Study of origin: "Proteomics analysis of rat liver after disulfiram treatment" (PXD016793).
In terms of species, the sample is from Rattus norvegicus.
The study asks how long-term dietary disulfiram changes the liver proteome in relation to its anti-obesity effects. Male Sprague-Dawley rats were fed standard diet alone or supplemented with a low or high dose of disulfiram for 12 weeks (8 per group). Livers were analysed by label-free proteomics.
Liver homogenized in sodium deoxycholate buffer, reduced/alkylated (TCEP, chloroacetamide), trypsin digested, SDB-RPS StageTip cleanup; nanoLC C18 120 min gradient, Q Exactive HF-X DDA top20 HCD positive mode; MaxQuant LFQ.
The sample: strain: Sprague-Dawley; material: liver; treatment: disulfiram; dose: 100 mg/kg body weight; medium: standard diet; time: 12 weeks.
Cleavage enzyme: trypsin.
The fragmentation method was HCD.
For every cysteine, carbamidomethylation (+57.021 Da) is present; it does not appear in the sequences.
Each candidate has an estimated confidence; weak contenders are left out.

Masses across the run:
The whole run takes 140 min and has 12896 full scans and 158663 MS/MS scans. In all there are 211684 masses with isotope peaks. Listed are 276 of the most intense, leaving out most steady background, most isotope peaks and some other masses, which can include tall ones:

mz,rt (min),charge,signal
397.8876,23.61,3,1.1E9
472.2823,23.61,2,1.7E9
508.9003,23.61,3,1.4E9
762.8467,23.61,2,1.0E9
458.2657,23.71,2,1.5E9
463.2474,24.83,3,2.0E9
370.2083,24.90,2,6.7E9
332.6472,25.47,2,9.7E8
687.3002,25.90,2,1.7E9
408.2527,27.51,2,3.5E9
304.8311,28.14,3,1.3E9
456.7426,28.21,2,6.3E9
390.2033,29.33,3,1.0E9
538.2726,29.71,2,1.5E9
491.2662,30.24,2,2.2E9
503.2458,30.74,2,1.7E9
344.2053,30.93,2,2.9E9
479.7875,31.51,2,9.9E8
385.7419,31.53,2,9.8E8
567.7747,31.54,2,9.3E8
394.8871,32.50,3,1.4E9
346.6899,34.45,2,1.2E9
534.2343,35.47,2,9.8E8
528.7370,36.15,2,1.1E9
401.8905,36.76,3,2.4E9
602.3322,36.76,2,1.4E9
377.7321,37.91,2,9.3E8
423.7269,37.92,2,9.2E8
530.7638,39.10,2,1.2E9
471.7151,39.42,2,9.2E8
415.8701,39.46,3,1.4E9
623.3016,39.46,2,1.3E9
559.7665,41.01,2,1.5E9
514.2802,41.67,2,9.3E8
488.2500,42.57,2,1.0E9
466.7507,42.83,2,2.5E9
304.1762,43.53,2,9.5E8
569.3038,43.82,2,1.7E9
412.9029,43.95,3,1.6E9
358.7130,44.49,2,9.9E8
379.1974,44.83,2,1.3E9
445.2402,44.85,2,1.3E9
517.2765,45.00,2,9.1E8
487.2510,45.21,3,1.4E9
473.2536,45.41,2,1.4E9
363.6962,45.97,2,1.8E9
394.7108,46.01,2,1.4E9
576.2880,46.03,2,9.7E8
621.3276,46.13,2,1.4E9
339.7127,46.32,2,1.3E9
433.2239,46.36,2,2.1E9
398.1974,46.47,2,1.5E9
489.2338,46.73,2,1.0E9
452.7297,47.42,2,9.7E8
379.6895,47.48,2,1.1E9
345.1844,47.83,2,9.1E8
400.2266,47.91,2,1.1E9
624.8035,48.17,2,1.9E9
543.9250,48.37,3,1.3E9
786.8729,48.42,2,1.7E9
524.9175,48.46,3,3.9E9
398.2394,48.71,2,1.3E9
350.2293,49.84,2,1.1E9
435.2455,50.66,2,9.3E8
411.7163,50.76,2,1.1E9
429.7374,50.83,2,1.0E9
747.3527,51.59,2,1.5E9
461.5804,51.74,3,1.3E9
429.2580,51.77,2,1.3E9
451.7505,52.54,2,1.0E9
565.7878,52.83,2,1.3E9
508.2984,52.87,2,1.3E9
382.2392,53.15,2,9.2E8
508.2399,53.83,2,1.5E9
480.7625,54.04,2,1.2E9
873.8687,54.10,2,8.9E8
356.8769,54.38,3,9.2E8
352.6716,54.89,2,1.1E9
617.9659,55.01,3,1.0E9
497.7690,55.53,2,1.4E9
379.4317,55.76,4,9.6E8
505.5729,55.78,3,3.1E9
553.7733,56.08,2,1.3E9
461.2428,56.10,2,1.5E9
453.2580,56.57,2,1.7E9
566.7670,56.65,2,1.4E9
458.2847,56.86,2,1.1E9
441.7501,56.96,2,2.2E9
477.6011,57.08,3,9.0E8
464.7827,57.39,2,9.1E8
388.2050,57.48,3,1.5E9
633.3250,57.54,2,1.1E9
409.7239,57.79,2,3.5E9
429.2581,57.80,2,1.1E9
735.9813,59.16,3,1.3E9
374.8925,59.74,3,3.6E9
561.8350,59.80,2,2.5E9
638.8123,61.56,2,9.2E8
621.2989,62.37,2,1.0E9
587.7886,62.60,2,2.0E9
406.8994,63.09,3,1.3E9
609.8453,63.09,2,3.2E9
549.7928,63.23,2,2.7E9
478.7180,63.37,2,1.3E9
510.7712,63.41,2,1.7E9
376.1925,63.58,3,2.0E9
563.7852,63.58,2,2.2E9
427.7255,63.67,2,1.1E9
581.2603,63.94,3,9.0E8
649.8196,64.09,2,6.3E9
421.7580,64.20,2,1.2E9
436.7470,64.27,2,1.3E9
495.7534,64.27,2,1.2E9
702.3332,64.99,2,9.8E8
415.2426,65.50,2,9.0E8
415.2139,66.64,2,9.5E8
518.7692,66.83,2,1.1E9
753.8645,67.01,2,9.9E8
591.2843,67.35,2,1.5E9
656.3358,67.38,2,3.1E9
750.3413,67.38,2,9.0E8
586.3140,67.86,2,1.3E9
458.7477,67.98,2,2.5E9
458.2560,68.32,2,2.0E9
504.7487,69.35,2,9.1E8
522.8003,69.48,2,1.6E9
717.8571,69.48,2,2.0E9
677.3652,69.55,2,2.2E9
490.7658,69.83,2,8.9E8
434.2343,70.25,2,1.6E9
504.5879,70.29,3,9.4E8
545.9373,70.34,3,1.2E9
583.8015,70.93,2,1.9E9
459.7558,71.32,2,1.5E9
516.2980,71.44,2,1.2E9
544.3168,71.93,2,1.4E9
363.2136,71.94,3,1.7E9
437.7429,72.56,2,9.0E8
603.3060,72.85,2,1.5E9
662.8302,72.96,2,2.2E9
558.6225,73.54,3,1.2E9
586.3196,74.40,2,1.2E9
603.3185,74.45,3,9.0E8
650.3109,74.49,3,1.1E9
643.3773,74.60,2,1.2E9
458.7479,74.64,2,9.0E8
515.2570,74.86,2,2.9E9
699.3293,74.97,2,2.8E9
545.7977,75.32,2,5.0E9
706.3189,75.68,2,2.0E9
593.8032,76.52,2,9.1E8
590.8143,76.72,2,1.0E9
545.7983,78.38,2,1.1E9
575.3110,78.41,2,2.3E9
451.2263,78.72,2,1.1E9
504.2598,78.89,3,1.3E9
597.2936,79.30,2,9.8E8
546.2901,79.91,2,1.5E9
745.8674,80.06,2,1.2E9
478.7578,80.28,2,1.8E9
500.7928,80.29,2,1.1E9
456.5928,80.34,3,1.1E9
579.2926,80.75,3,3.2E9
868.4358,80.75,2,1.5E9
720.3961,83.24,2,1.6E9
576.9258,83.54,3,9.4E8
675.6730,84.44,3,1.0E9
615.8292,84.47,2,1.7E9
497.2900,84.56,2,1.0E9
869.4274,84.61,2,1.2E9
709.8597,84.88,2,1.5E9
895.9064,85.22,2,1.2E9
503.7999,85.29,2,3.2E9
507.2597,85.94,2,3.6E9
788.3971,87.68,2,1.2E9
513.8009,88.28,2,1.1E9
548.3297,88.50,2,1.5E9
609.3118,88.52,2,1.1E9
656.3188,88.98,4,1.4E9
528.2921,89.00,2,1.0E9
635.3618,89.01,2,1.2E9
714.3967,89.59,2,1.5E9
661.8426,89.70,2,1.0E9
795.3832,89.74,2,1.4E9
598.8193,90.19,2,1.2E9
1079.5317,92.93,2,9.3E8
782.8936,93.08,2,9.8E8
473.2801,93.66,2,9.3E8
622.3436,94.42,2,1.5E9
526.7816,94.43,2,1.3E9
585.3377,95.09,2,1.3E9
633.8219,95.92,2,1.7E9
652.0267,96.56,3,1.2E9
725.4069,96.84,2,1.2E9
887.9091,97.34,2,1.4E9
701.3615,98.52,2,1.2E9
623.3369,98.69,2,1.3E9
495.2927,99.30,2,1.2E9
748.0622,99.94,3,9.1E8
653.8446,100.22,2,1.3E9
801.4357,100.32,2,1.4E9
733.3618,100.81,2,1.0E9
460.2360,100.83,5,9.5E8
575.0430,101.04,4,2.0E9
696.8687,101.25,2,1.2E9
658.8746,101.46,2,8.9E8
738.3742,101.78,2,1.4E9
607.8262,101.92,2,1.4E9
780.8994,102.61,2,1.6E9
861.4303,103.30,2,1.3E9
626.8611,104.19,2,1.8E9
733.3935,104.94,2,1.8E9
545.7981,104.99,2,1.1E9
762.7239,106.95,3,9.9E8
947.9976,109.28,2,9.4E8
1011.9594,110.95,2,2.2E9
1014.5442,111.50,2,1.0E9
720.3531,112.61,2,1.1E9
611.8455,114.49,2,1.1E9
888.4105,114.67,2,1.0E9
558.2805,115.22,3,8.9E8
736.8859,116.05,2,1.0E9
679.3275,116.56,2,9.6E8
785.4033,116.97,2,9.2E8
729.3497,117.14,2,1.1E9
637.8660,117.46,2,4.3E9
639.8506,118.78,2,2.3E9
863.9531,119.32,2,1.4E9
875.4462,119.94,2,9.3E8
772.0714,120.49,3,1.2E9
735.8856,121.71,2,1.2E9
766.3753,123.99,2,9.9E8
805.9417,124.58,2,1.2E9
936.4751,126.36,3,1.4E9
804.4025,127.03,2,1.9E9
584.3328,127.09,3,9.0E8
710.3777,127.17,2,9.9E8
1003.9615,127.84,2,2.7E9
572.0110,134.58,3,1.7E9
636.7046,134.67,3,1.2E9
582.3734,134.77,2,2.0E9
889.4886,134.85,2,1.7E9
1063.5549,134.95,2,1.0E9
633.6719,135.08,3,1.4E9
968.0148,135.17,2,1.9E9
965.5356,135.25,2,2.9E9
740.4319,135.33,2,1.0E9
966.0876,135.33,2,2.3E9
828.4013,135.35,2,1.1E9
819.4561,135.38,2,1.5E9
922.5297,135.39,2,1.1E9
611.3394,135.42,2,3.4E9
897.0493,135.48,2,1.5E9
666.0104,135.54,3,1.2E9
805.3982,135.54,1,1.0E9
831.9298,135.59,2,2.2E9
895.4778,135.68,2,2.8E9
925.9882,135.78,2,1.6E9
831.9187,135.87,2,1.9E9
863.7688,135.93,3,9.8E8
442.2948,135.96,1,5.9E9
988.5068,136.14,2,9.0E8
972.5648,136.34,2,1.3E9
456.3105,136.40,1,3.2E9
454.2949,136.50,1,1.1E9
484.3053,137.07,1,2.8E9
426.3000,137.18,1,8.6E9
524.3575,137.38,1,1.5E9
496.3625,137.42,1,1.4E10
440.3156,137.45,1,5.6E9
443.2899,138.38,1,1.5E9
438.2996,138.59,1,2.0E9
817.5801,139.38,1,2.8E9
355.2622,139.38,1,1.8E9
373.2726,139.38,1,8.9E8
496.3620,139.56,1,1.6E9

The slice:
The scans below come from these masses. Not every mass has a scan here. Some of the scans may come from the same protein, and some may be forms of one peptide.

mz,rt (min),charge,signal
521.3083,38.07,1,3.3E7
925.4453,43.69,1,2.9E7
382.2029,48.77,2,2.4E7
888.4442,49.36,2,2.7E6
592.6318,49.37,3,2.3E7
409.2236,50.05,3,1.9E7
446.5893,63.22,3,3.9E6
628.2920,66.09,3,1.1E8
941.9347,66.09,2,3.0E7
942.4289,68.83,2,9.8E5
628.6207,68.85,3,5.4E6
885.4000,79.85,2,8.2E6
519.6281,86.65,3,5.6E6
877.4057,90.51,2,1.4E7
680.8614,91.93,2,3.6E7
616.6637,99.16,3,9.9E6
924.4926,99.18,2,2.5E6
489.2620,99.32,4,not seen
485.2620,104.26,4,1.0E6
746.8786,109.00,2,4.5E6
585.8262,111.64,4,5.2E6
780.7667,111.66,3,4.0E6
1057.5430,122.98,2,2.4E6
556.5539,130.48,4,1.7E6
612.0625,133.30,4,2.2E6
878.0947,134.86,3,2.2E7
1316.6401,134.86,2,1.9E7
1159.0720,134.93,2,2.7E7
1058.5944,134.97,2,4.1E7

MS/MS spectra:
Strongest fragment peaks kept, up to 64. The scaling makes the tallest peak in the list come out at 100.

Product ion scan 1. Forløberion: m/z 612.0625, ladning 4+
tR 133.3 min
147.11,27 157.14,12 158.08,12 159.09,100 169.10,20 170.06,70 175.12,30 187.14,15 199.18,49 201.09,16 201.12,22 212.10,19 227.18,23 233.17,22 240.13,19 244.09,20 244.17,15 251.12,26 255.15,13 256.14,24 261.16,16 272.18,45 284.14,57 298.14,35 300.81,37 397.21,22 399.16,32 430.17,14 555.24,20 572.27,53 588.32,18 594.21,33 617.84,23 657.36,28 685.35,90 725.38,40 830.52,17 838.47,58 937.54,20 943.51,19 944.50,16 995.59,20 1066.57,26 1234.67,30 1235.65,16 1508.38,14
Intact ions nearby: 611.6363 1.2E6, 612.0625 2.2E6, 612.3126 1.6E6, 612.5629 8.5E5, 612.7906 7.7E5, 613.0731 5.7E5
Fragment annotation:
175.12 y1 +R
588.32 y4 +NWI
725.38 y5 +H
838.47 y6 +L
937.54 y7 +V
1234.67 y10 +PAE
617.84 y10²⁺
572.27 b5
685.35 b6 +I
240.13 b2-H2O
555.24 b5-NH3
657.36 a6
298.14 int. PAE
397.21 int. PAEV
399.16 int. PWD
430.17 int. WDQ
159.09 imm. W
Rank 1: KENAEIPWDQPAEVLHNWIR - 90%

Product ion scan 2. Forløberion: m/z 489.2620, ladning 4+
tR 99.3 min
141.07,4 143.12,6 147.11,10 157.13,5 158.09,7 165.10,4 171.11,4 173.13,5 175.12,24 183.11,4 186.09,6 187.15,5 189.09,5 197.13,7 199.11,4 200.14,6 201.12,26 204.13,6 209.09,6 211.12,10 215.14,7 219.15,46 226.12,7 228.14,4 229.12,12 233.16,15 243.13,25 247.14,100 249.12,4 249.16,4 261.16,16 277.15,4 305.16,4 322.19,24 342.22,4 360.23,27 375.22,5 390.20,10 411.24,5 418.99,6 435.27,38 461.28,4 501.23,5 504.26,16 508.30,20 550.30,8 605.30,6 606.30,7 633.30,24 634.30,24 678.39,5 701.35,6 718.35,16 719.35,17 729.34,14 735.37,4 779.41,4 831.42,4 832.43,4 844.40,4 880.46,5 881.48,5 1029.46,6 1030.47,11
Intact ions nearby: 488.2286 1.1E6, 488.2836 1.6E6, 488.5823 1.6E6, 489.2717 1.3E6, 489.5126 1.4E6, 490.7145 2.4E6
Fragment annotation:
175.12 y1 +R
411.24 y3 +HV
508.30 y4 +P
158.09 y1-NH3
226.12 b2-H2O
Rank 1: DKDTLSIHYLM[Oxidation]LPHVR - 60%; alternatively none of these - 40%

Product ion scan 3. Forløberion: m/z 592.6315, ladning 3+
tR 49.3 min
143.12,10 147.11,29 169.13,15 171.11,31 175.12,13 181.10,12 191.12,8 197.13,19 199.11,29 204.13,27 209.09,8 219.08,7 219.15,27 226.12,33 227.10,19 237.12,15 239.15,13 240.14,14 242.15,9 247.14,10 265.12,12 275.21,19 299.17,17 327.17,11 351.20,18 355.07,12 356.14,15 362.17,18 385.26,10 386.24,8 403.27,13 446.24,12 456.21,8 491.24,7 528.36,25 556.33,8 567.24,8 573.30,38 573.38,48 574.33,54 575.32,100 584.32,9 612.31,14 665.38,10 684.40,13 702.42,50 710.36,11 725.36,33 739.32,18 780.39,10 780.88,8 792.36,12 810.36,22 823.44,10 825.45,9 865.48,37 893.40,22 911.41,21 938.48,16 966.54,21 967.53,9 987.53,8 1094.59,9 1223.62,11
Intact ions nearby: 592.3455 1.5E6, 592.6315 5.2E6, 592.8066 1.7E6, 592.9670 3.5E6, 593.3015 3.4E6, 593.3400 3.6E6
Fragment annotation:
147.11 y1 +K
275.21 y2 +K
403.27 y3 +Q
573.38 y5 +GI
702.42 y6 +E
865.48 y7 +Y
966.54 y8 +T
1094.59 y10 +GA
1223.62 y11 +E
612.31 y11²⁺
725.36 y13²⁺ +PE
199.11 b2 +TP
327.17 b3 +Q
739.32 b7
810.36 b8 +A
911.41 b9 +T
385.26 y3-H2O
386.24 y3-NH3
684.40 y6-H2O
780.39 y14-H2O²⁺
780.88 y14-NH3²⁺
181.10 b2-H2O
792.36 b8-H2O
893.40 b9-H2O
171.11 a2
299.17 a3
209.09 int. PE-H2O
226.12 int. PQ
227.10 int. PE
242.15 int. IQ
356.14 int. PEE
Rank 1: TPQPEEGATYEGIQKK - 99%
Likely also present: FVDLHPGGQSK (2+), giving b2 247.14, b3 362.17, y6 573.30, y7 710.36, y8 823.44, y9 938.48

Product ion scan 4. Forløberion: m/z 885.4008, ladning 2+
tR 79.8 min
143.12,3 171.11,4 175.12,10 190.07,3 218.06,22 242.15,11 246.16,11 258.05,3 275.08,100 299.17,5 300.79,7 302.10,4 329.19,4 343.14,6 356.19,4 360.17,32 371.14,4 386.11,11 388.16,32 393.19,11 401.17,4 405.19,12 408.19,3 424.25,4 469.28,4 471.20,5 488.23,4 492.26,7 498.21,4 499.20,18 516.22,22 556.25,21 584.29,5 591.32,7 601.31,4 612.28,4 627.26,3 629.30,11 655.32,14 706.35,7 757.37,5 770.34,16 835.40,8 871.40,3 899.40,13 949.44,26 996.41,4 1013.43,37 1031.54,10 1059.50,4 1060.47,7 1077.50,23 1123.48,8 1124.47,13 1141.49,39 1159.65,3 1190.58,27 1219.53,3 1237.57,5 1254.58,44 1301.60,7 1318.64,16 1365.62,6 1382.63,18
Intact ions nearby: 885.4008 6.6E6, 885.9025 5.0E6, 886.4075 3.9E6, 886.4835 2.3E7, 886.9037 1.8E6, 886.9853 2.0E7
Fragment annotation:
175.12 y1 +R
246.16 y2 +A
393.19 y3 +M[Oxidation]
556.25 y4 +Y
655.32 y5 +V
770.34 y6 +D
899.40 y7 +E
1013.43 y8 +N
1141.49 y9 +Q
1254.58 y10 +L
1382.63 y11 +Q
218.06 b2 +CG
275.08 b3 +G
388.16 b4 +L
516.22 b5 +Q
629.30 b6 +L
757.37 b7 +Q
871.40 b8 +N
329.19 y3-CH4SO
492.26 y4-CH4SO
591.32 y5-CH4SO
706.35 y6-CH4SO
835.40 y7-CH4SO
949.44 y8-CH4SO
996.41 y8-NH3
1123.48 y9-H2O
1124.47 y9-NH3
1190.58 y10-CH4SO
1237.57 y10-NH3
1318.64 y11-CH4SO
1365.62 y11-NH3
498.21 b5-H2O
499.20 b5-NH3
612.28 b6-NH3
190.07 a2
360.17 a4
488.23 a5
601.31 a6
143.12 int. GL-CO
171.11 int. GL
242.15 int. LQ
299.17 int. GLQ
356.19 int. LQN
Rank 1: CGGLQLQNEDVYM[Oxidation]AR - 99%

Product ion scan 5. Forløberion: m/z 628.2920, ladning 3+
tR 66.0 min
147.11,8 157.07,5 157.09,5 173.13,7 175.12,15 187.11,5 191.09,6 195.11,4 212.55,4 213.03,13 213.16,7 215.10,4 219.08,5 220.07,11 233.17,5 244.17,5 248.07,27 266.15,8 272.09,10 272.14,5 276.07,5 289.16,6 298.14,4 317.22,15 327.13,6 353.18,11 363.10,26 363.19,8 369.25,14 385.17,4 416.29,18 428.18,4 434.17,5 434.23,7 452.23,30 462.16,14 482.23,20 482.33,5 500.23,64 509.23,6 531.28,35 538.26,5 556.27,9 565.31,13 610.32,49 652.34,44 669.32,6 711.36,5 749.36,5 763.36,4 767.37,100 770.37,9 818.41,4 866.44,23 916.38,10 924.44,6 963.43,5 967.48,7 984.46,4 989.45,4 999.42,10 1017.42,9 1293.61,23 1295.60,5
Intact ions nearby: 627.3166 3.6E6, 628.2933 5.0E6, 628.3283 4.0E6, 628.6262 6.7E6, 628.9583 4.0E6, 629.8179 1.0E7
Fragment annotation:
175.12 y1 +R
289.16 y2 +N
452.23 y3 +Y
565.31 y4 +L
652.34 y5 +S
767.37 y6 +D
866.44 y7 +V
967.48 y8 +T
1293.61 y11 +PND
711.36 y12²⁺ +K
248.07 b2 +SC
363.10 b3 +D
462.16 b4 +V
916.38 b8
1017.42 b9 +T
272.14 y2-NH3
749.36 y6-H2O
999.42 b9-H2O
220.07 a2
434.17 a4
187.11 int. DV-CO
215.10 int. DV
276.07 int. CD
327.13 int. PND
428.18 int. PNDT
Rank 1: SCDVKPNDTVDSLYNR - 99%

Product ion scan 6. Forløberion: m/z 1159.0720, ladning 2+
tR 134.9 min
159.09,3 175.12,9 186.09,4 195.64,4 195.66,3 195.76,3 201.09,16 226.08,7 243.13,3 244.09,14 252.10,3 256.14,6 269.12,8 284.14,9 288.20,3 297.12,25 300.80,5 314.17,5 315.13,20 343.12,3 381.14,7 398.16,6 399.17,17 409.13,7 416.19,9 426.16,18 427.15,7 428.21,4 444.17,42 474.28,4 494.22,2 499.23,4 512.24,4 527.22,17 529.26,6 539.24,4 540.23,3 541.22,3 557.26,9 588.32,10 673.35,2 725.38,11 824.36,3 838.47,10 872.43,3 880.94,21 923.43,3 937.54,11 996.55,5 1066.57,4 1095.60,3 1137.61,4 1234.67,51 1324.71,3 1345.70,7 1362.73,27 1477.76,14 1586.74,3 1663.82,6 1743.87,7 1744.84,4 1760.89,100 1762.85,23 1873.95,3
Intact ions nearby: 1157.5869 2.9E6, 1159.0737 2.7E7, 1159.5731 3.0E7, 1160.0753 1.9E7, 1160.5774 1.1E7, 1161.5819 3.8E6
Compared with scan 1, this peptide measures about 128.09 Da lighter. The peaks in common include that scan's y1, y4, y5, y6, y7 and y10. Moved by the same mass: scan 1's b5 to 444.17 (b4 here), b6 to 557.26 (b5 here).
Fragment annotation:
175.12 y1 +R
288.20 y2 +I
474.28 y3 +W
588.32 y4 +N
725.38 y5 +H
838.47 y6 +L
937.54 y7 +V
1066.57 y8 +E
1137.61 y9 +A
1234.67 y10 +P
1362.73 y11 +Q
1477.76 y12 +D
1663.82 y13 +W
1760.89 y14 +P
880.94 y14²⁺
1873.95 y15 +I
244.09 b2 +EN
315.13 b3 +A
444.17 b4 +E
557.26 b5 +I
1345.70 y11-NH3
673.35 y11-NH3²⁺
1743.87 y14-NH3
872.43 y14-NH3²⁺
226.08 b2-H2O
297.12 b3-H2O
426.16 b4-H2O
427.15 b4-NH3
539.24 b5-H2O
540.23 b5-NH3
529.26 a5
186.09 int. NA
201.09 int. AE
243.13 int. EI
256.14 int. PW-CO
284.14 int. PW
314.17 int. AEI
399.17 int. PWD
428.21 int. NAEI
527.22 int. PWDQ
159.09 imm. W
Rank 1: ENAEIPWDQPAEVLHNWIR - 99%

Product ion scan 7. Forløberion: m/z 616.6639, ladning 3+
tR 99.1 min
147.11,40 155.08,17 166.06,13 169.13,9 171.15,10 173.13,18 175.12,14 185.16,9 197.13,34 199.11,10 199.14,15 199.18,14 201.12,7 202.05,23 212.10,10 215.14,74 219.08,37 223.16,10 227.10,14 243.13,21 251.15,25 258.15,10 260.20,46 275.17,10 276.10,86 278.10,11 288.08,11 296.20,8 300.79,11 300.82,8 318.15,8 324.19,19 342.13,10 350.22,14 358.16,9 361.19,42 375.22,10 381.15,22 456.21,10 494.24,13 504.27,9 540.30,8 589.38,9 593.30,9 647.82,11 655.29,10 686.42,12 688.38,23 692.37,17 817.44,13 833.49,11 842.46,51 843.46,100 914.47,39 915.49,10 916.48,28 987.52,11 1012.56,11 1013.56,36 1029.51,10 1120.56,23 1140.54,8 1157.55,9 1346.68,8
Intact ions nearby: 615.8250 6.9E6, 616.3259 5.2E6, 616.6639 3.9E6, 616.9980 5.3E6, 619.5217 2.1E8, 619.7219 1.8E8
Fragment annotation:
147.11 y1 +K
260.20 y2 +I
375.22 y3 +D
504.27 y4 +E
688.38 y6 +AL
817.44 y7 +E
914.47 y8 +P
1029.51 y9 +D
1157.55 y10 +Q
647.82 y11²⁺ +H
243.13 b2 +EI
1140.54 y10-NH3
324.19 b3-H2O
916.48 b8-H2O
215.14 a2
342.13 int. DPE
350.22 int. VIH
358.16 int. LED
381.15 int. HQD
494.24 int. IHQD
655.29 int. PEALED
Rank 1: EIVVIHQDPEALEDIK - 99%

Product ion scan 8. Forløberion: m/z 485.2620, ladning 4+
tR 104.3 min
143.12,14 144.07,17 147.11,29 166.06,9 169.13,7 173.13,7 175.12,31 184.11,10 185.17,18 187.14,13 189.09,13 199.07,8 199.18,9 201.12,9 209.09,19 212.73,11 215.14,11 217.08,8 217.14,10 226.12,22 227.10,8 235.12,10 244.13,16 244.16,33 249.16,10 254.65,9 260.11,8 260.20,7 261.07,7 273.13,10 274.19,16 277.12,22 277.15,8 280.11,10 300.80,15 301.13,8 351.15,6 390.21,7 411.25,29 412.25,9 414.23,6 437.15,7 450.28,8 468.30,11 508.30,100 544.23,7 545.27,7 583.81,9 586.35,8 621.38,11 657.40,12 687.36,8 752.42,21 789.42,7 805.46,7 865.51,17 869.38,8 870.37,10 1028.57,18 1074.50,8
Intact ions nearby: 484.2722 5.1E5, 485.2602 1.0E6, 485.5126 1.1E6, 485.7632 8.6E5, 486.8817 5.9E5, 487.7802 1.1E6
Fragment annotation:
175.12 y1 +R
274.19 y2 +V
411.25 y3 +H
508.30 y4 +P
254.65 y4²⁺
621.38 y5 +L
752.42 y6 +M
865.51 y7 +L
1028.57 y8 +Y
244.13 b2 +DK
226.12 b2-H2O
227.10 b2-NH3
Rank 1: DKDTLSIHYLMLPHVR - 99%

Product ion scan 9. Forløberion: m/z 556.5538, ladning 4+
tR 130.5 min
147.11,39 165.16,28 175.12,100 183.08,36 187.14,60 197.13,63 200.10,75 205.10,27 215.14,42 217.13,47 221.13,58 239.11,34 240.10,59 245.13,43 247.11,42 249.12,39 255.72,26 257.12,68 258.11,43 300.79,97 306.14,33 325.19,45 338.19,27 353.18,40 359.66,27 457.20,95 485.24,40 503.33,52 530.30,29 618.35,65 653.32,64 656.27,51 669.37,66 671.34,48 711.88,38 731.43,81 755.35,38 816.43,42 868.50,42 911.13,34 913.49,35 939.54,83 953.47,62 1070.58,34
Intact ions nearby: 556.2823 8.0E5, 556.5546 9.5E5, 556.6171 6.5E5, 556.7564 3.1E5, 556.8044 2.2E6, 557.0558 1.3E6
Fragment annotation:
147.11 y1 +K
503.33 y4 +SIR
618.35 y5 +D
731.43 y6 +L
868.50 y7 +H
939.54 y8 +A
1070.58 y9 +M
200.10 b2 +AQ
457.20 b4 +QE
671.34 b6 +IT
711.88 y12-NH3²⁺
183.08 b2-NH3
653.32 b6-H2O
Rank 1: AQQEITIQQLMAHLDSIRK - 99%

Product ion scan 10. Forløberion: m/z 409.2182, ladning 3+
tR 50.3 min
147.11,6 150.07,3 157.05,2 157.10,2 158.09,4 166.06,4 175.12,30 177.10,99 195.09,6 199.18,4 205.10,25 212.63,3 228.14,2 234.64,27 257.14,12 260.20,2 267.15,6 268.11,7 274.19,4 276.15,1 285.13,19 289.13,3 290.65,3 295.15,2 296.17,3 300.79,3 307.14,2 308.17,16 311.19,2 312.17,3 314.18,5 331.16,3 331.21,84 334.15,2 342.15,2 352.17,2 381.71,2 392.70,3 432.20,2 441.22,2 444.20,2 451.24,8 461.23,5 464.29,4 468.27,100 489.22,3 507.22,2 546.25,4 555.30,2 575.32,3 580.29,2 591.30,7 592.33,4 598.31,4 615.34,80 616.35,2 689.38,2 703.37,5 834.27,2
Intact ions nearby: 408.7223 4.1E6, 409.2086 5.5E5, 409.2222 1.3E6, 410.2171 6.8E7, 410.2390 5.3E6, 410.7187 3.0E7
Fragment annotation: none made
Rank 1: not identified
A peptide near this m/z would explain some peaks: GFFHGVR (2+), giving y1 175.12, b2 205.10, y2 274.19, y3 331.21, b3 352.17, y4 468.27, b4 489.22, b5 546.25, y5 615.34

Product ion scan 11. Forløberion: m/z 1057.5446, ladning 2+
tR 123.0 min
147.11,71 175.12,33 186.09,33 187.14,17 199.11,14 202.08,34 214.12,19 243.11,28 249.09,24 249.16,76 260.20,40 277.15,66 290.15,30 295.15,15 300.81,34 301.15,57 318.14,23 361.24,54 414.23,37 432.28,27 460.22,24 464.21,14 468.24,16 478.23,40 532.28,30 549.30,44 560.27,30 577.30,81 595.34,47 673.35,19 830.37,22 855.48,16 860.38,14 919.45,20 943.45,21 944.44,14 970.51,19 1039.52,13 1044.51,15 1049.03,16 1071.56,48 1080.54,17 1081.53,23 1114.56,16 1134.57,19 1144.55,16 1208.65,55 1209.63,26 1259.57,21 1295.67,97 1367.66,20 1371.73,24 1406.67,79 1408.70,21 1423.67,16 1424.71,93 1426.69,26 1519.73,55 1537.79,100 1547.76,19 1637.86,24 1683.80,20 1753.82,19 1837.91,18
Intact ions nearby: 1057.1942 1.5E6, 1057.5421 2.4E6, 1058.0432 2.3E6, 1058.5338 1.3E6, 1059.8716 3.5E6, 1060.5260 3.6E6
Fragment annotation:
147.11 y1 +K
260.20 y2 +I
361.24 y3 +T
432.28 y4 +A
595.34 y5 +Y
970.51 y8 +DFI
1071.56 y9 +T
1208.65 y10 +H
1295.67 y11 +S
1424.71 y12 +E
1537.79 y13 +I
1837.91 y16 +SNV
277.15 b2 +YL
478.23 b4 +SN
577.30 b5 +V
1144.55 b10
1259.57 b11 +D
1406.67 b12 +F
1519.73 b13 +I
1753.82 b15 +YA
460.22 b4-H2O
560.27 b5-NH3
673.35 b6-NH3
919.45 b16-NH3²⁺
249.16 a2
549.30 a5
1049.03 precursor-NH3²⁺
202.08 int. SN
214.12 int. NV
301.15 int. SNV
414.23 int. LSNV
Rank 1: YLSNVIESHTDFIYATIK - 99%

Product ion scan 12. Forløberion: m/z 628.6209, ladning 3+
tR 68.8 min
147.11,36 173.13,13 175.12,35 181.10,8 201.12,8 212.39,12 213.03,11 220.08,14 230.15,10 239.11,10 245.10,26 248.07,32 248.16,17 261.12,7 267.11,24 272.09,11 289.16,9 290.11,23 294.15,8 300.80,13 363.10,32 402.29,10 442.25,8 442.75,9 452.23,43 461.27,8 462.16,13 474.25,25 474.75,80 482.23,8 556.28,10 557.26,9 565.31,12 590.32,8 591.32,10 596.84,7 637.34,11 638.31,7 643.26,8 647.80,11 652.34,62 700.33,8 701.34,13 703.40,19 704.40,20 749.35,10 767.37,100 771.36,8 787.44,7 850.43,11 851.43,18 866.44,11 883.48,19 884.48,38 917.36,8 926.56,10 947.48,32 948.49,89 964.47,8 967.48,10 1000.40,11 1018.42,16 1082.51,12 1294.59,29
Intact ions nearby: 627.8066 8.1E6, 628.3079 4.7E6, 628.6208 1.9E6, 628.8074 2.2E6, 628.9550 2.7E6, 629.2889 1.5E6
Relative to scan 5, the neutral mass is about 0.99 Da heavier. Shared peaks include scan 5's y1, y2, y3, y4, y5, y6, y7 and y8. Moved by the same mass: that scan's b8 to 917.36, b9 to 1018.42, y11 to 1294.59.
Fragment annotation:
175.12 y1 +R
289.16 y2 +N
452.23 y3 +Y
565.31 y4 +L
652.34 y5 +S
767.37 y6 +D
866.44 y7 +V
967.48 y8 +T
1082.51 y9 +D
1294.59 y11 +PN[Deamidated]
647.80 y11²⁺
248.07 b2 +SC
363.10 b3 +D
462.16 b4 +V
917.36 b8
1018.42 b9 +T
1000.40 b9-H2O
220.08 a2
643.26 int. PN[Deamidated]DTVD
Rank 1: SCDVKPN[Deamidated]DTVDSLYNR - 95%

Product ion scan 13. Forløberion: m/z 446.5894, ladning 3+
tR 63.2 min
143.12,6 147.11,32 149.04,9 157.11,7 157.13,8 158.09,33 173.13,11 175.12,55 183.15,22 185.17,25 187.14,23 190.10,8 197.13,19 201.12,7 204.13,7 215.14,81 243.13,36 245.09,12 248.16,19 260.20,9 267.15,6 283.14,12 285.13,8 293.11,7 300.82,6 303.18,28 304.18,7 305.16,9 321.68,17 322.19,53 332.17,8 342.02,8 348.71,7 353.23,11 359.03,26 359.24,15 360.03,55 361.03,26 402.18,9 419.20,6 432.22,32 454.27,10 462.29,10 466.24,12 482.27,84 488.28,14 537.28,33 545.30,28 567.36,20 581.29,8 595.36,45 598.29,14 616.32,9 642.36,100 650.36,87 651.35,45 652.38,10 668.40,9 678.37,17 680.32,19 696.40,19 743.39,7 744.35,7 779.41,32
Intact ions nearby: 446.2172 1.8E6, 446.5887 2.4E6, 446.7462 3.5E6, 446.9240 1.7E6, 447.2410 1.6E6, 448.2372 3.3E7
Fragment annotation:
175.12 y1 +R
303.18 y2 +Q
432.22 y3 +E
545.30 y4 +L
642.36 y5 +P
321.68 y5²⁺
353.23 b3 +RPV
482.27 b4 +E
595.36 b5 +I
696.40 b6 +T
348.71 b6²⁺
157.11 y1-H2O
158.09 y1-NH3
454.27 a4
567.36 a5
668.40 a6
Rank 1: RPVEITPLEQR - 99%

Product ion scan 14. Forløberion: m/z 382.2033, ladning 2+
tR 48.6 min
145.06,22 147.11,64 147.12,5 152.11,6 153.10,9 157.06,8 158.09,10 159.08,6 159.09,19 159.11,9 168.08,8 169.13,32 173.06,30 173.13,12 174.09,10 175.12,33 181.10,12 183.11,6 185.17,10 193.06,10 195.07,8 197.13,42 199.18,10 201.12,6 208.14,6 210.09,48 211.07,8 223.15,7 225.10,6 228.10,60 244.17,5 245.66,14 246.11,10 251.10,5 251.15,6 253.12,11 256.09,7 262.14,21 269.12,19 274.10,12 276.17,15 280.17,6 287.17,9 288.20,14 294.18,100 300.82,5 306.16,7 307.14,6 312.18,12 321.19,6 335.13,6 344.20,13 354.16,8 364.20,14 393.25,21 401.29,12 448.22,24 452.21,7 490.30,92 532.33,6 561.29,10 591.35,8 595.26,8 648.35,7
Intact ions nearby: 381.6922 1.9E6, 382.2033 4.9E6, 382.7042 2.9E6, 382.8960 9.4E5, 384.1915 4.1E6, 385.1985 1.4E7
Fragment annotation:
147.11 y1 +K
294.18 y2 +F
393.25 y3 +V
490.30 y4 +P
245.66 y4²⁺
591.35 y5 +T
173.06 b2 +DG
274.10 b3 +T
276.17 y2-H2O
287.17 y5-H2O²⁺
256.09 b3-H2O
452.21 b5-H2O
145.06 a2
246.11 a3
344.20 int. PVF
Rank 1: DGTPVFK - 99%

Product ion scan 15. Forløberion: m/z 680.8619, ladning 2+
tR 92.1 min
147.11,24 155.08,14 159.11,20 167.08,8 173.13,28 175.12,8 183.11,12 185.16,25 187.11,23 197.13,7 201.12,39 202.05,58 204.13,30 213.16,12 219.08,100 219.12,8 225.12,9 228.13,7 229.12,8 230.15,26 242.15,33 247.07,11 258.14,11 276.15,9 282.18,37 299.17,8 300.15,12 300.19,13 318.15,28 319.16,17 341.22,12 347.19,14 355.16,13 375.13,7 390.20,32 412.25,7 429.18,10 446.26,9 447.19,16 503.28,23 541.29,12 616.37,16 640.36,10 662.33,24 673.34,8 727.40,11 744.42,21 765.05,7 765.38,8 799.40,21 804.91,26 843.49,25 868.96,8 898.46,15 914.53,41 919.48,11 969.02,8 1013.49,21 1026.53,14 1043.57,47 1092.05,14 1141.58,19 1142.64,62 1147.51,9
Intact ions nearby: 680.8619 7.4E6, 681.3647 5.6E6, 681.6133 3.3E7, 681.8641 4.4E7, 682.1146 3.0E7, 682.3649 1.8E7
Fragment annotation:
147.11 y1 +K
204.13 y2 +G
319.16 y3 +D
390.20 y4 +A
503.28 y5 +I
616.37 y6 +L
744.42 y7 +Q
843.49 y8 +V
914.53 y9 +A
1043.57 y10 +E
1142.64 y11 +V
219.08 b2 +AM[Oxidation]
318.15 b3 +V
447.19 b4 +E
187.11 y2-NH3
727.40 y7-NH3
155.08 b2-CH4SO
429.18 b4-H2O
228.13 int. VQ
229.12 int. VE
242.15 int. QL
299.17 int. AVQ
300.15 int. VEA
341.22 int. VQL
412.25 int. AVQL
Rank 1: AM[Oxidation]VEAVQLIADGK - 99%
Likely also present: LSVLQMDVTKPEQIKDVHSEVAEK (4+), giving b2 201.12, y2 276.15, b3 300.19, y3 347.19, y4 446.26, y6 662.33, y7 799.40, y8 898.46, y9 1013.49, y10 1141.58

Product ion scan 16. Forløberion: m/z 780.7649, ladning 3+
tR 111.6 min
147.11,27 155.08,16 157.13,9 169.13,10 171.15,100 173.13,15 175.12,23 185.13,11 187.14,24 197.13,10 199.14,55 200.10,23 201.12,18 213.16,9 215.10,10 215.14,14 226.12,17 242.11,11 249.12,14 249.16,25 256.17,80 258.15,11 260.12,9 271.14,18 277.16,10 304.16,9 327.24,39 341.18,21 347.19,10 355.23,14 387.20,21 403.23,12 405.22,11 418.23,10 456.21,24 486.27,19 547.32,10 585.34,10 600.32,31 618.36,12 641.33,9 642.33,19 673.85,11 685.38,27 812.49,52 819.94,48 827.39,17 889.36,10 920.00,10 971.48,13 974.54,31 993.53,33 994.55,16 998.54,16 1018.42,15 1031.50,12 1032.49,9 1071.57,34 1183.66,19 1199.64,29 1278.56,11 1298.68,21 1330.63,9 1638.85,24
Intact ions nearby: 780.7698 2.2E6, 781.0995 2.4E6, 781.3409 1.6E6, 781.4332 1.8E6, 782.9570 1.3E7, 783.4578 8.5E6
Fragment annotation:
147.11 y1 +K
347.19 y3 +AE
418.23 y4 +A
812.49 y8
998.54 y10 +AD
1183.66 y12 +GK
1298.68 y13 +D
1638.85 y16 +PDK
819.94 y16²⁺
920.00 y18²⁺ +TV
993.53 y19²⁺ +F
1071.57 y21²⁺ +GV
199.14 b2 +VV
256.17 b3 +G
355.23 b4 +V
258.15 y2-H2O
641.33 y13-NH3²⁺
585.34 b6-H2O
171.15 a2
327.24 a4
157.13 int. LA-CO
169.13 int. VP-CO
173.13 int. TV-CO
185.13 int. LA
197.13 int. VP
201.12 int. TV
249.12 int. FT
304.16 int. GVF
341.18 int. PDK
403.23 int. VGVF
405.22 int. GVFT
Rank 1: VVGVFTVPDKDGKADPLALAAEK - 99%

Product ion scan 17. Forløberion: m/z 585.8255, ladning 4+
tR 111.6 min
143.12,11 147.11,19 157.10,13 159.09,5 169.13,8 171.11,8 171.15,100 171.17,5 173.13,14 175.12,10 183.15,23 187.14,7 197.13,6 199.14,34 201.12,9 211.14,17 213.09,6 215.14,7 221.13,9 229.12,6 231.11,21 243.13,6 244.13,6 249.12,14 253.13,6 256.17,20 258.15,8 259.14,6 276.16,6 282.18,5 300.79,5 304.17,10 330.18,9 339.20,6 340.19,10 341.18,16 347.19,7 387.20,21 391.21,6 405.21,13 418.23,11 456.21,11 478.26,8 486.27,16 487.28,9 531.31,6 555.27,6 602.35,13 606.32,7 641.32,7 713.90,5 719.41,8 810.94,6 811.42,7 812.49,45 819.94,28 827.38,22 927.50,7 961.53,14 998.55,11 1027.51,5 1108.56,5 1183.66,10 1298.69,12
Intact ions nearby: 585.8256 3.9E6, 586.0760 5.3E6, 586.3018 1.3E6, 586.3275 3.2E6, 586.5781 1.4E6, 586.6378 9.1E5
Same neutral mass as scan 16, in a different charge state and at about the same time. Shared peaks include that scan's y1, y3, y4, y8, y10, y12, y13 and y16²⁺.
Fragment annotation:
147.11 y1 +K
276.16 y2 +E
347.19 y3 +A
418.23 y4 +A
531.31 y5 +L
602.35 y6 +A
812.49 y8 +PL
927.50 y9 +D
998.55 y10 +A
1183.66 y12 +GK
1298.69 y13 +D
713.90 y14²⁺ +K
819.94 y16²⁺ +PD
199.14 b2 +VV
256.17 b3 +G
258.15 y2-H2O
810.94 y16-H2O²⁺
811.42 y16-NH3²⁺
171.15 a2
157.10 int. VG
169.13 int. VP-CO
173.13 int. TV-CO
183.15 int. PL-CO
197.13 int. VP
201.12 int. TV
211.14 int. PL
213.09 int. PD
221.13 int. FT-CO
231.11 int. FT-H2O
249.12 int. FT
282.18 int. PLA
304.17 int. GVF
341.18 int. PDK
405.21 int. GVFT
456.21 int. PDKD
641.32 int. PDKDGK
Rank 1: VVGVFTVPDKDGKADPLALAAEK - 99%

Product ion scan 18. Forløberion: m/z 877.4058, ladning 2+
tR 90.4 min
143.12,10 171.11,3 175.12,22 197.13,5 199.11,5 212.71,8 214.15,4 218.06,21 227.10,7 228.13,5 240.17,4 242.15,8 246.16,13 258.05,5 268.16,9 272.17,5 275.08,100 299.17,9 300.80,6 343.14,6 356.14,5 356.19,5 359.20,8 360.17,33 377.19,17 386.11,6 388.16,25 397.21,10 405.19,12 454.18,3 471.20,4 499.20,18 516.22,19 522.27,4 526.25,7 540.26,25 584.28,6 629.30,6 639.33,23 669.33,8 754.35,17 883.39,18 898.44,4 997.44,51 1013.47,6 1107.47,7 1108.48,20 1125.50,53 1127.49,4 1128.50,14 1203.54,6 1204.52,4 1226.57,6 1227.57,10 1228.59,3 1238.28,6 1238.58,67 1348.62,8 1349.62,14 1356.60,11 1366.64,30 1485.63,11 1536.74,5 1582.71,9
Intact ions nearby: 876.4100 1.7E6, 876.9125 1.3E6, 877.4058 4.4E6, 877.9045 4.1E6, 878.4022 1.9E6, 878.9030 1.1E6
Against scan 4, the neutral mass is about 15.99 Da lighter. The peaks in common include scan 4's b2, b3, b4, b5, b6, y1 and y2. Moved by the same mass: scan 4's y3 to 377.19, y4 to 540.26, y5 to 639.33, y6 to 754.35, y7 to 883.39.
Fragment annotation:
175.12 y1 +R
246.16 y2 +A
377.19 y3 +M
540.26 y4 +Y
639.33 y5 +V
754.35 y6 +D
883.39 y7 +E
997.44 y8 +N
1125.50 y9 +Q
1238.58 y10 +L
1366.64 y11 +Q
1536.74 y13 +GL
218.06 b2 +CG
275.08 b3 +G
388.16 b4 +L
516.22 b5 +Q
629.30 b6 +L
360.17 y3-NH3
1108.48 y9-NH3
1348.62 y11-H2O
1349.62 y11-NH3
499.20 b5-NH3
143.12 int. GL-CO
171.11 int. GL
214.15 int. LQ-CO
228.13 int. GGL
242.15 int. LQ
299.17 int. GLQ
356.19 int. LQN
Rank 1: CGGLQLQNEDVYMAR - 99%

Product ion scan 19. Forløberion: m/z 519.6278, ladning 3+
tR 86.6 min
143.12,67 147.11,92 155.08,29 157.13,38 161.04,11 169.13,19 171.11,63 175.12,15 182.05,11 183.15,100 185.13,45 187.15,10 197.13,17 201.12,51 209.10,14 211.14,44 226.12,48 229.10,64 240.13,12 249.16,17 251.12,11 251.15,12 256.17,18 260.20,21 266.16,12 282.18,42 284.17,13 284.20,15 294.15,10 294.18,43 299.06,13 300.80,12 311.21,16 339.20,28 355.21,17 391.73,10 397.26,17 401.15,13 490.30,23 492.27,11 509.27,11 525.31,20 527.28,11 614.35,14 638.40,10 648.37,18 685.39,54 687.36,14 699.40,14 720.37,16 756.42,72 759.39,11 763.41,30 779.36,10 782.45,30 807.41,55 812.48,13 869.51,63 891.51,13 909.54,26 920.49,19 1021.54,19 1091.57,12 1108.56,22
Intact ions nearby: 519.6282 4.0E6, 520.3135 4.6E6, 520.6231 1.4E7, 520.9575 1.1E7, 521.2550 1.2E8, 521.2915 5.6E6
Relative to scan 14, this peptide measures about 793.47 Da heavier. Shared peaks include scan 14's y1, y2 and y4.
Fragment annotation:
147.11 y1 +K
294.18 y2 +F
197.13 y3²⁺ +V
490.30 y4 +P
648.37 y6 +GT
763.41 y7 +D
1091.57 y10 +AEK
211.14 b2 +PL
282.18 b3 +A
183.15 a2
256.17 int. ALA
Rank 1: PLALAAEKDGTPVFK - 99%

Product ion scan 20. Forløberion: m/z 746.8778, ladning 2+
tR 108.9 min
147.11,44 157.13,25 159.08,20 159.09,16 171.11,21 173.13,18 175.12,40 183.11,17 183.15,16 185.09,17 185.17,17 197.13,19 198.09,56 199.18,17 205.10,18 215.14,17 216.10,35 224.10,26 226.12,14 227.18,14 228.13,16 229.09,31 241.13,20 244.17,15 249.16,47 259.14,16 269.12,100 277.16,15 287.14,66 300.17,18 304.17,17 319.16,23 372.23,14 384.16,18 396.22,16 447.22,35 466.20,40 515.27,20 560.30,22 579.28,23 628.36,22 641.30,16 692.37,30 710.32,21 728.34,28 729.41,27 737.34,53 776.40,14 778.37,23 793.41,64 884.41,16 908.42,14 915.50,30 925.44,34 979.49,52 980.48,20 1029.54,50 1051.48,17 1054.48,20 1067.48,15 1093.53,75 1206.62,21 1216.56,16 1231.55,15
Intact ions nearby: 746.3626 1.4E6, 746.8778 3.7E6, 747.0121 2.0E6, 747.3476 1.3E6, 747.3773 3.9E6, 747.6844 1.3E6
Fragment annotation:
147.11 y1 +K
319.16 y3 +GD
466.20 y4 +M[Oxidation]
579.28 y5 +I
692.37 y6 +L
793.41 y7 +T
979.49 y8 +W
1093.53 y9 +N
1206.62 y10 +I
216.10 b3 +GAS
287.14 b4 +A
1029.54 y9-CH4SO
198.09 b3-H2O
269.12 b4-H2O
259.14 a4
159.09 imm. W
Rank 1: GASAINWTLIM[Oxidation]GDK - 99%

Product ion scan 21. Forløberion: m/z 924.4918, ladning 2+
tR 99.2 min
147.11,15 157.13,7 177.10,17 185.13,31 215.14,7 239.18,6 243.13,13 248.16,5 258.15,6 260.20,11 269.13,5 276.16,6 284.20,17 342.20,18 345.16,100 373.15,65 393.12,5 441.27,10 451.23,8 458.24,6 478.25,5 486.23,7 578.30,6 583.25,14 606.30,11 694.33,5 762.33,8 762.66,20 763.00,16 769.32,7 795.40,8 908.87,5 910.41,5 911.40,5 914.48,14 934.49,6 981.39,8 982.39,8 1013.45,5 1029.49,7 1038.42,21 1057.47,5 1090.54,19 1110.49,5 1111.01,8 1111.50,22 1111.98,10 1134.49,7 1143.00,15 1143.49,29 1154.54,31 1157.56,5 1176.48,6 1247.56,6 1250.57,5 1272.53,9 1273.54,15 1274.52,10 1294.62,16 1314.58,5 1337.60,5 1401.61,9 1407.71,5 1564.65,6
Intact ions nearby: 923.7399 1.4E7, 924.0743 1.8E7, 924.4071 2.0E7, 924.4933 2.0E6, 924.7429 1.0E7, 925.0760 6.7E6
Same neutral mass as scan 7, at another charge and at about the same time. The peaks in common include that scan's b2, y1, y2, y8, y9 and y10.
Fragment annotation:
147.11 y1 +K
260.20 y2 +I
914.48 y8
1029.49 y9 +D
1157.56 y10 +Q
1294.62 y11 +H
1407.71 y12 +I
243.13 b2 +EI
342.20 b3 +V
441.27 b4 +V
934.49 b8
215.14 a2
Rank 1: EIVVIHQDPEALEDIK - 99%
Likely also present: IAVYSCPFDGM[Oxidation]ITETK (2+), giving b2 185.13, y2 248.16, b3 284.20, y4 478.25, b10 1110.49, y10 1154.54, y11 1314.58, y12 1401.61

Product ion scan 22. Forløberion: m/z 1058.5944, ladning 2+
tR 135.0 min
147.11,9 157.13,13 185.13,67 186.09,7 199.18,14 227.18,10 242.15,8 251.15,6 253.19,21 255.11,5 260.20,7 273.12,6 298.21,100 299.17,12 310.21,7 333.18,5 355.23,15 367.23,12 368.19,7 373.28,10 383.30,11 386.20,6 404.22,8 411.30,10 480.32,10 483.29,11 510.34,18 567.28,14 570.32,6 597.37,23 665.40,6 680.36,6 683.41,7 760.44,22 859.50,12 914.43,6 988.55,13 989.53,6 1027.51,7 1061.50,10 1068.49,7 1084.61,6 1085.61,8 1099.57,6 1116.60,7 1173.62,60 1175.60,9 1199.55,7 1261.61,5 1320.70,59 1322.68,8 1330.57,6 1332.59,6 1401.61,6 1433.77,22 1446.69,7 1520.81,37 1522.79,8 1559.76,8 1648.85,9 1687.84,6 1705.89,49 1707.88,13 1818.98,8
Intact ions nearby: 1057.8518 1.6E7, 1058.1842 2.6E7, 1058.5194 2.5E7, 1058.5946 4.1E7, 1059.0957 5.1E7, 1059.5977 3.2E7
Fragment annotation:
147.11 y1 +K
260.20 y2 +L
373.28 y3 +L
510.34 y4 +H
597.37 y5 +S
760.44 y6 +Y
859.50 y7 +V
988.55 y8 +E
1116.60 y9 +Q
1173.62 y10 +G
1320.70 y11 +F
1433.77 y12 +L
1520.81 y13 +S
1705.89 y15 +GQ
1818.98 y16 +I
185.13 b2 +LA
298.21 b3 +L
411.30 b4 +I
683.41 b7 +GQS
1099.57 y9-NH3
665.40 b7-H2O
157.13 a2
383.30 a4
186.09 int. GQ
199.18 int. LI-CO
227.18 int. LI
251.15 int. HL
255.11 int. GQS-H2O
273.12 int. GQS
299.17 int. IGQ
355.23 int. ALIG
386.20 int. IGQS
Rank 1: LALIGQSLFGQEVYSHLLK - 99%
Likely also present: KPVIAAVNGYALGGGCELAMMCDIIYAGEK (3+), giving y3 333.18, y4 404.22, y5 567.28, y6 680.36, y10 1199.55

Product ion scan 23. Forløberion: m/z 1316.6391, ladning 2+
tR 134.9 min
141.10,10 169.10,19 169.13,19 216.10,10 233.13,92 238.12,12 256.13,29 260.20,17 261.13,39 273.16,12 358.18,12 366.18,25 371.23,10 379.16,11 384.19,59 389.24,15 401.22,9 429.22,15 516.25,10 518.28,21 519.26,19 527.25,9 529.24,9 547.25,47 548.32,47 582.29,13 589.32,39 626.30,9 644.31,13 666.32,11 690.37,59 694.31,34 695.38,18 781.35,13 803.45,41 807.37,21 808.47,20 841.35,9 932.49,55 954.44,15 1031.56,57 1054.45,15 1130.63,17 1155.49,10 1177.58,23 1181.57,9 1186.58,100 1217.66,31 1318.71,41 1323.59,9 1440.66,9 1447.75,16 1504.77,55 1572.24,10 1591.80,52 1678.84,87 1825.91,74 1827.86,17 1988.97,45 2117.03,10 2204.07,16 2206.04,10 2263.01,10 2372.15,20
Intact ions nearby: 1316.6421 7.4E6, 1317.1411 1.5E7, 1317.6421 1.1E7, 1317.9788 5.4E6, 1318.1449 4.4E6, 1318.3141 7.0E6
Fragment annotation:
260.20 y2 +LK
389.24 y3 +E
518.28 y4 +E
589.32 y5 +A
690.37 y6 +T
803.45 y7 +L
932.49 y8 +E
1031.56 y9 +V
1130.63 y10 +V
1217.66 y11 +S
1318.71 y12 +T
1447.75 y13 +E
1504.77 y14 +G
1591.80 y15 +S
1678.84 y16 +S
1825.91 y17 +F
1988.97 y18 +Y
2117.03 y19 +Q
2204.07 y20 +S
2372.15 y22 +PA
1186.58 y22²⁺
261.13 b2 +M[Oxidation]I
358.18 b3 +P
429.22 b4 +A
516.25 b5 +S
644.31 b6 +Q
807.37 b7 +Y
954.44 b8 +F
371.23 y3-H2O
1177.58 y22-H2O²⁺
626.30 b6-H2O
233.13 a2
401.22 a4
141.10 int. PA-CO
169.10 int. PA
216.10 int. SQ
238.12 int. PAS-H2O
256.13 int. PAS
379.16 int. SQY
384.19 int. PASQ
547.25 int. PASQY
694.31 int. PASQYF
Rank 1: M[Oxidation]IPASQYFSSGETSVVELTAEELK - 99%

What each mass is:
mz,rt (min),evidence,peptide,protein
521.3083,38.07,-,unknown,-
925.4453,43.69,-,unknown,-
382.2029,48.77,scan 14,DGTPVFK,Aldh1l2
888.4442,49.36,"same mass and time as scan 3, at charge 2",TPQPEEGATYEGIQKK,Aldh1l2
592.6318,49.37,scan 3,TPQPEEGATYEGIQKK,Aldh1l2
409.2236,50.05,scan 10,unknown,-
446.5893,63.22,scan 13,RPVEITPLEQR,Ccdc90b
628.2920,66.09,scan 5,SCDVKPNDTVDSLYNR,Aldh1l2
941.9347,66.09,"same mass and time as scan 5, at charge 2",SCDVKPNDTVDSLYNR,Aldh1l2
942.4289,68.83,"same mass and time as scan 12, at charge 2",SCDVKPN[Deamidated]DTVDSLYNR,Aldh1l2
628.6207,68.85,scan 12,SCDVKPN[Deamidated]DTVDSLYNR,Aldh1l2
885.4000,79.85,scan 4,CGGLQLQNEDVYM[Oxidation]AR,Aldh1l2
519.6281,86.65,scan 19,PLALAAEKDGTPVFK,Aldh1l2
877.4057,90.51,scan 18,CGGLQLQNEDVYMAR,Aldh1l2
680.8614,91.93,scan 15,AM[Oxidation]VEAVQLIADGK,Aldh1l2
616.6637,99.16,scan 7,EIVVIHQDPEALEDIK,Iars1
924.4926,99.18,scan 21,EIVVIHQDPEALEDIK,Iars1
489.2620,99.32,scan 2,DKDTLSIHYLM[Oxidation]LPHVR (uncertain),"Iars1, if the peptide is right"
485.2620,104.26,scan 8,DKDTLSIHYLMLPHVR,Iars1
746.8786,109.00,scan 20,GASAINWTLIM[Oxidation]GDK,Aldh1l2
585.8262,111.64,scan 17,VVGVFTVPDKDGKADPLALAAEK,Aldh1l2
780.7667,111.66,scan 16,VVGVFTVPDKDGKADPLALAAEK,Aldh1l2
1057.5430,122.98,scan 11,YLSNVIESHTDFIYATIK,Iars1
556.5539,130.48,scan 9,AQQEITIQQLMAHLDSIRK,Ccdc90b
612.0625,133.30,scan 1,KENAEIPWDQPAEVLHNWIR,Aldh1l2
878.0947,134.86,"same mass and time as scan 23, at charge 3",M[Oxidation]IPASQYFSSGETSVVELTAEELK,Aldh1l2
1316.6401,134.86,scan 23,M[Oxidation]IPASQYFSSGETSVVELTAEELK,Aldh1l2
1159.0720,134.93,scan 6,ENAEIPWDQPAEVLHNWIR,Aldh1l2
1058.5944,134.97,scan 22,LALIGQSLFGQEVYSHLLK,Aldh1l2

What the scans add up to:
- Scans 1, 3, 4, 5, 6, 12, 14, 15, 16, 17, 18, 19, 20, 22 and 23: 12 peptides of 10-formyltetrahydrofolate dehydrogenase (Aldh1l2, A0A8I5ZRH3). These scans cover residues 25-43, 48-77, 137-150, 173-188, 197-209, 213-247, 320-343 and 389-403 of its 923 residues.
- Scans 7, 8, 11 and 21: 3 peptides of Isoleucine--tRNA ligase, cytoplasmic (Iars1, F1LS86). These scans cover residues 795-810, 849-864 and 1021-1038 of its 1262 residues. Scan 2 may belong here too.
- Scans 9 and 13: 2 peptides of Coiled-coil domain-containing protein 90B, mitochondrial (Ccdc90b, Q4V897). These scans cover residues 47-57 and 106-124 of its 256 residues.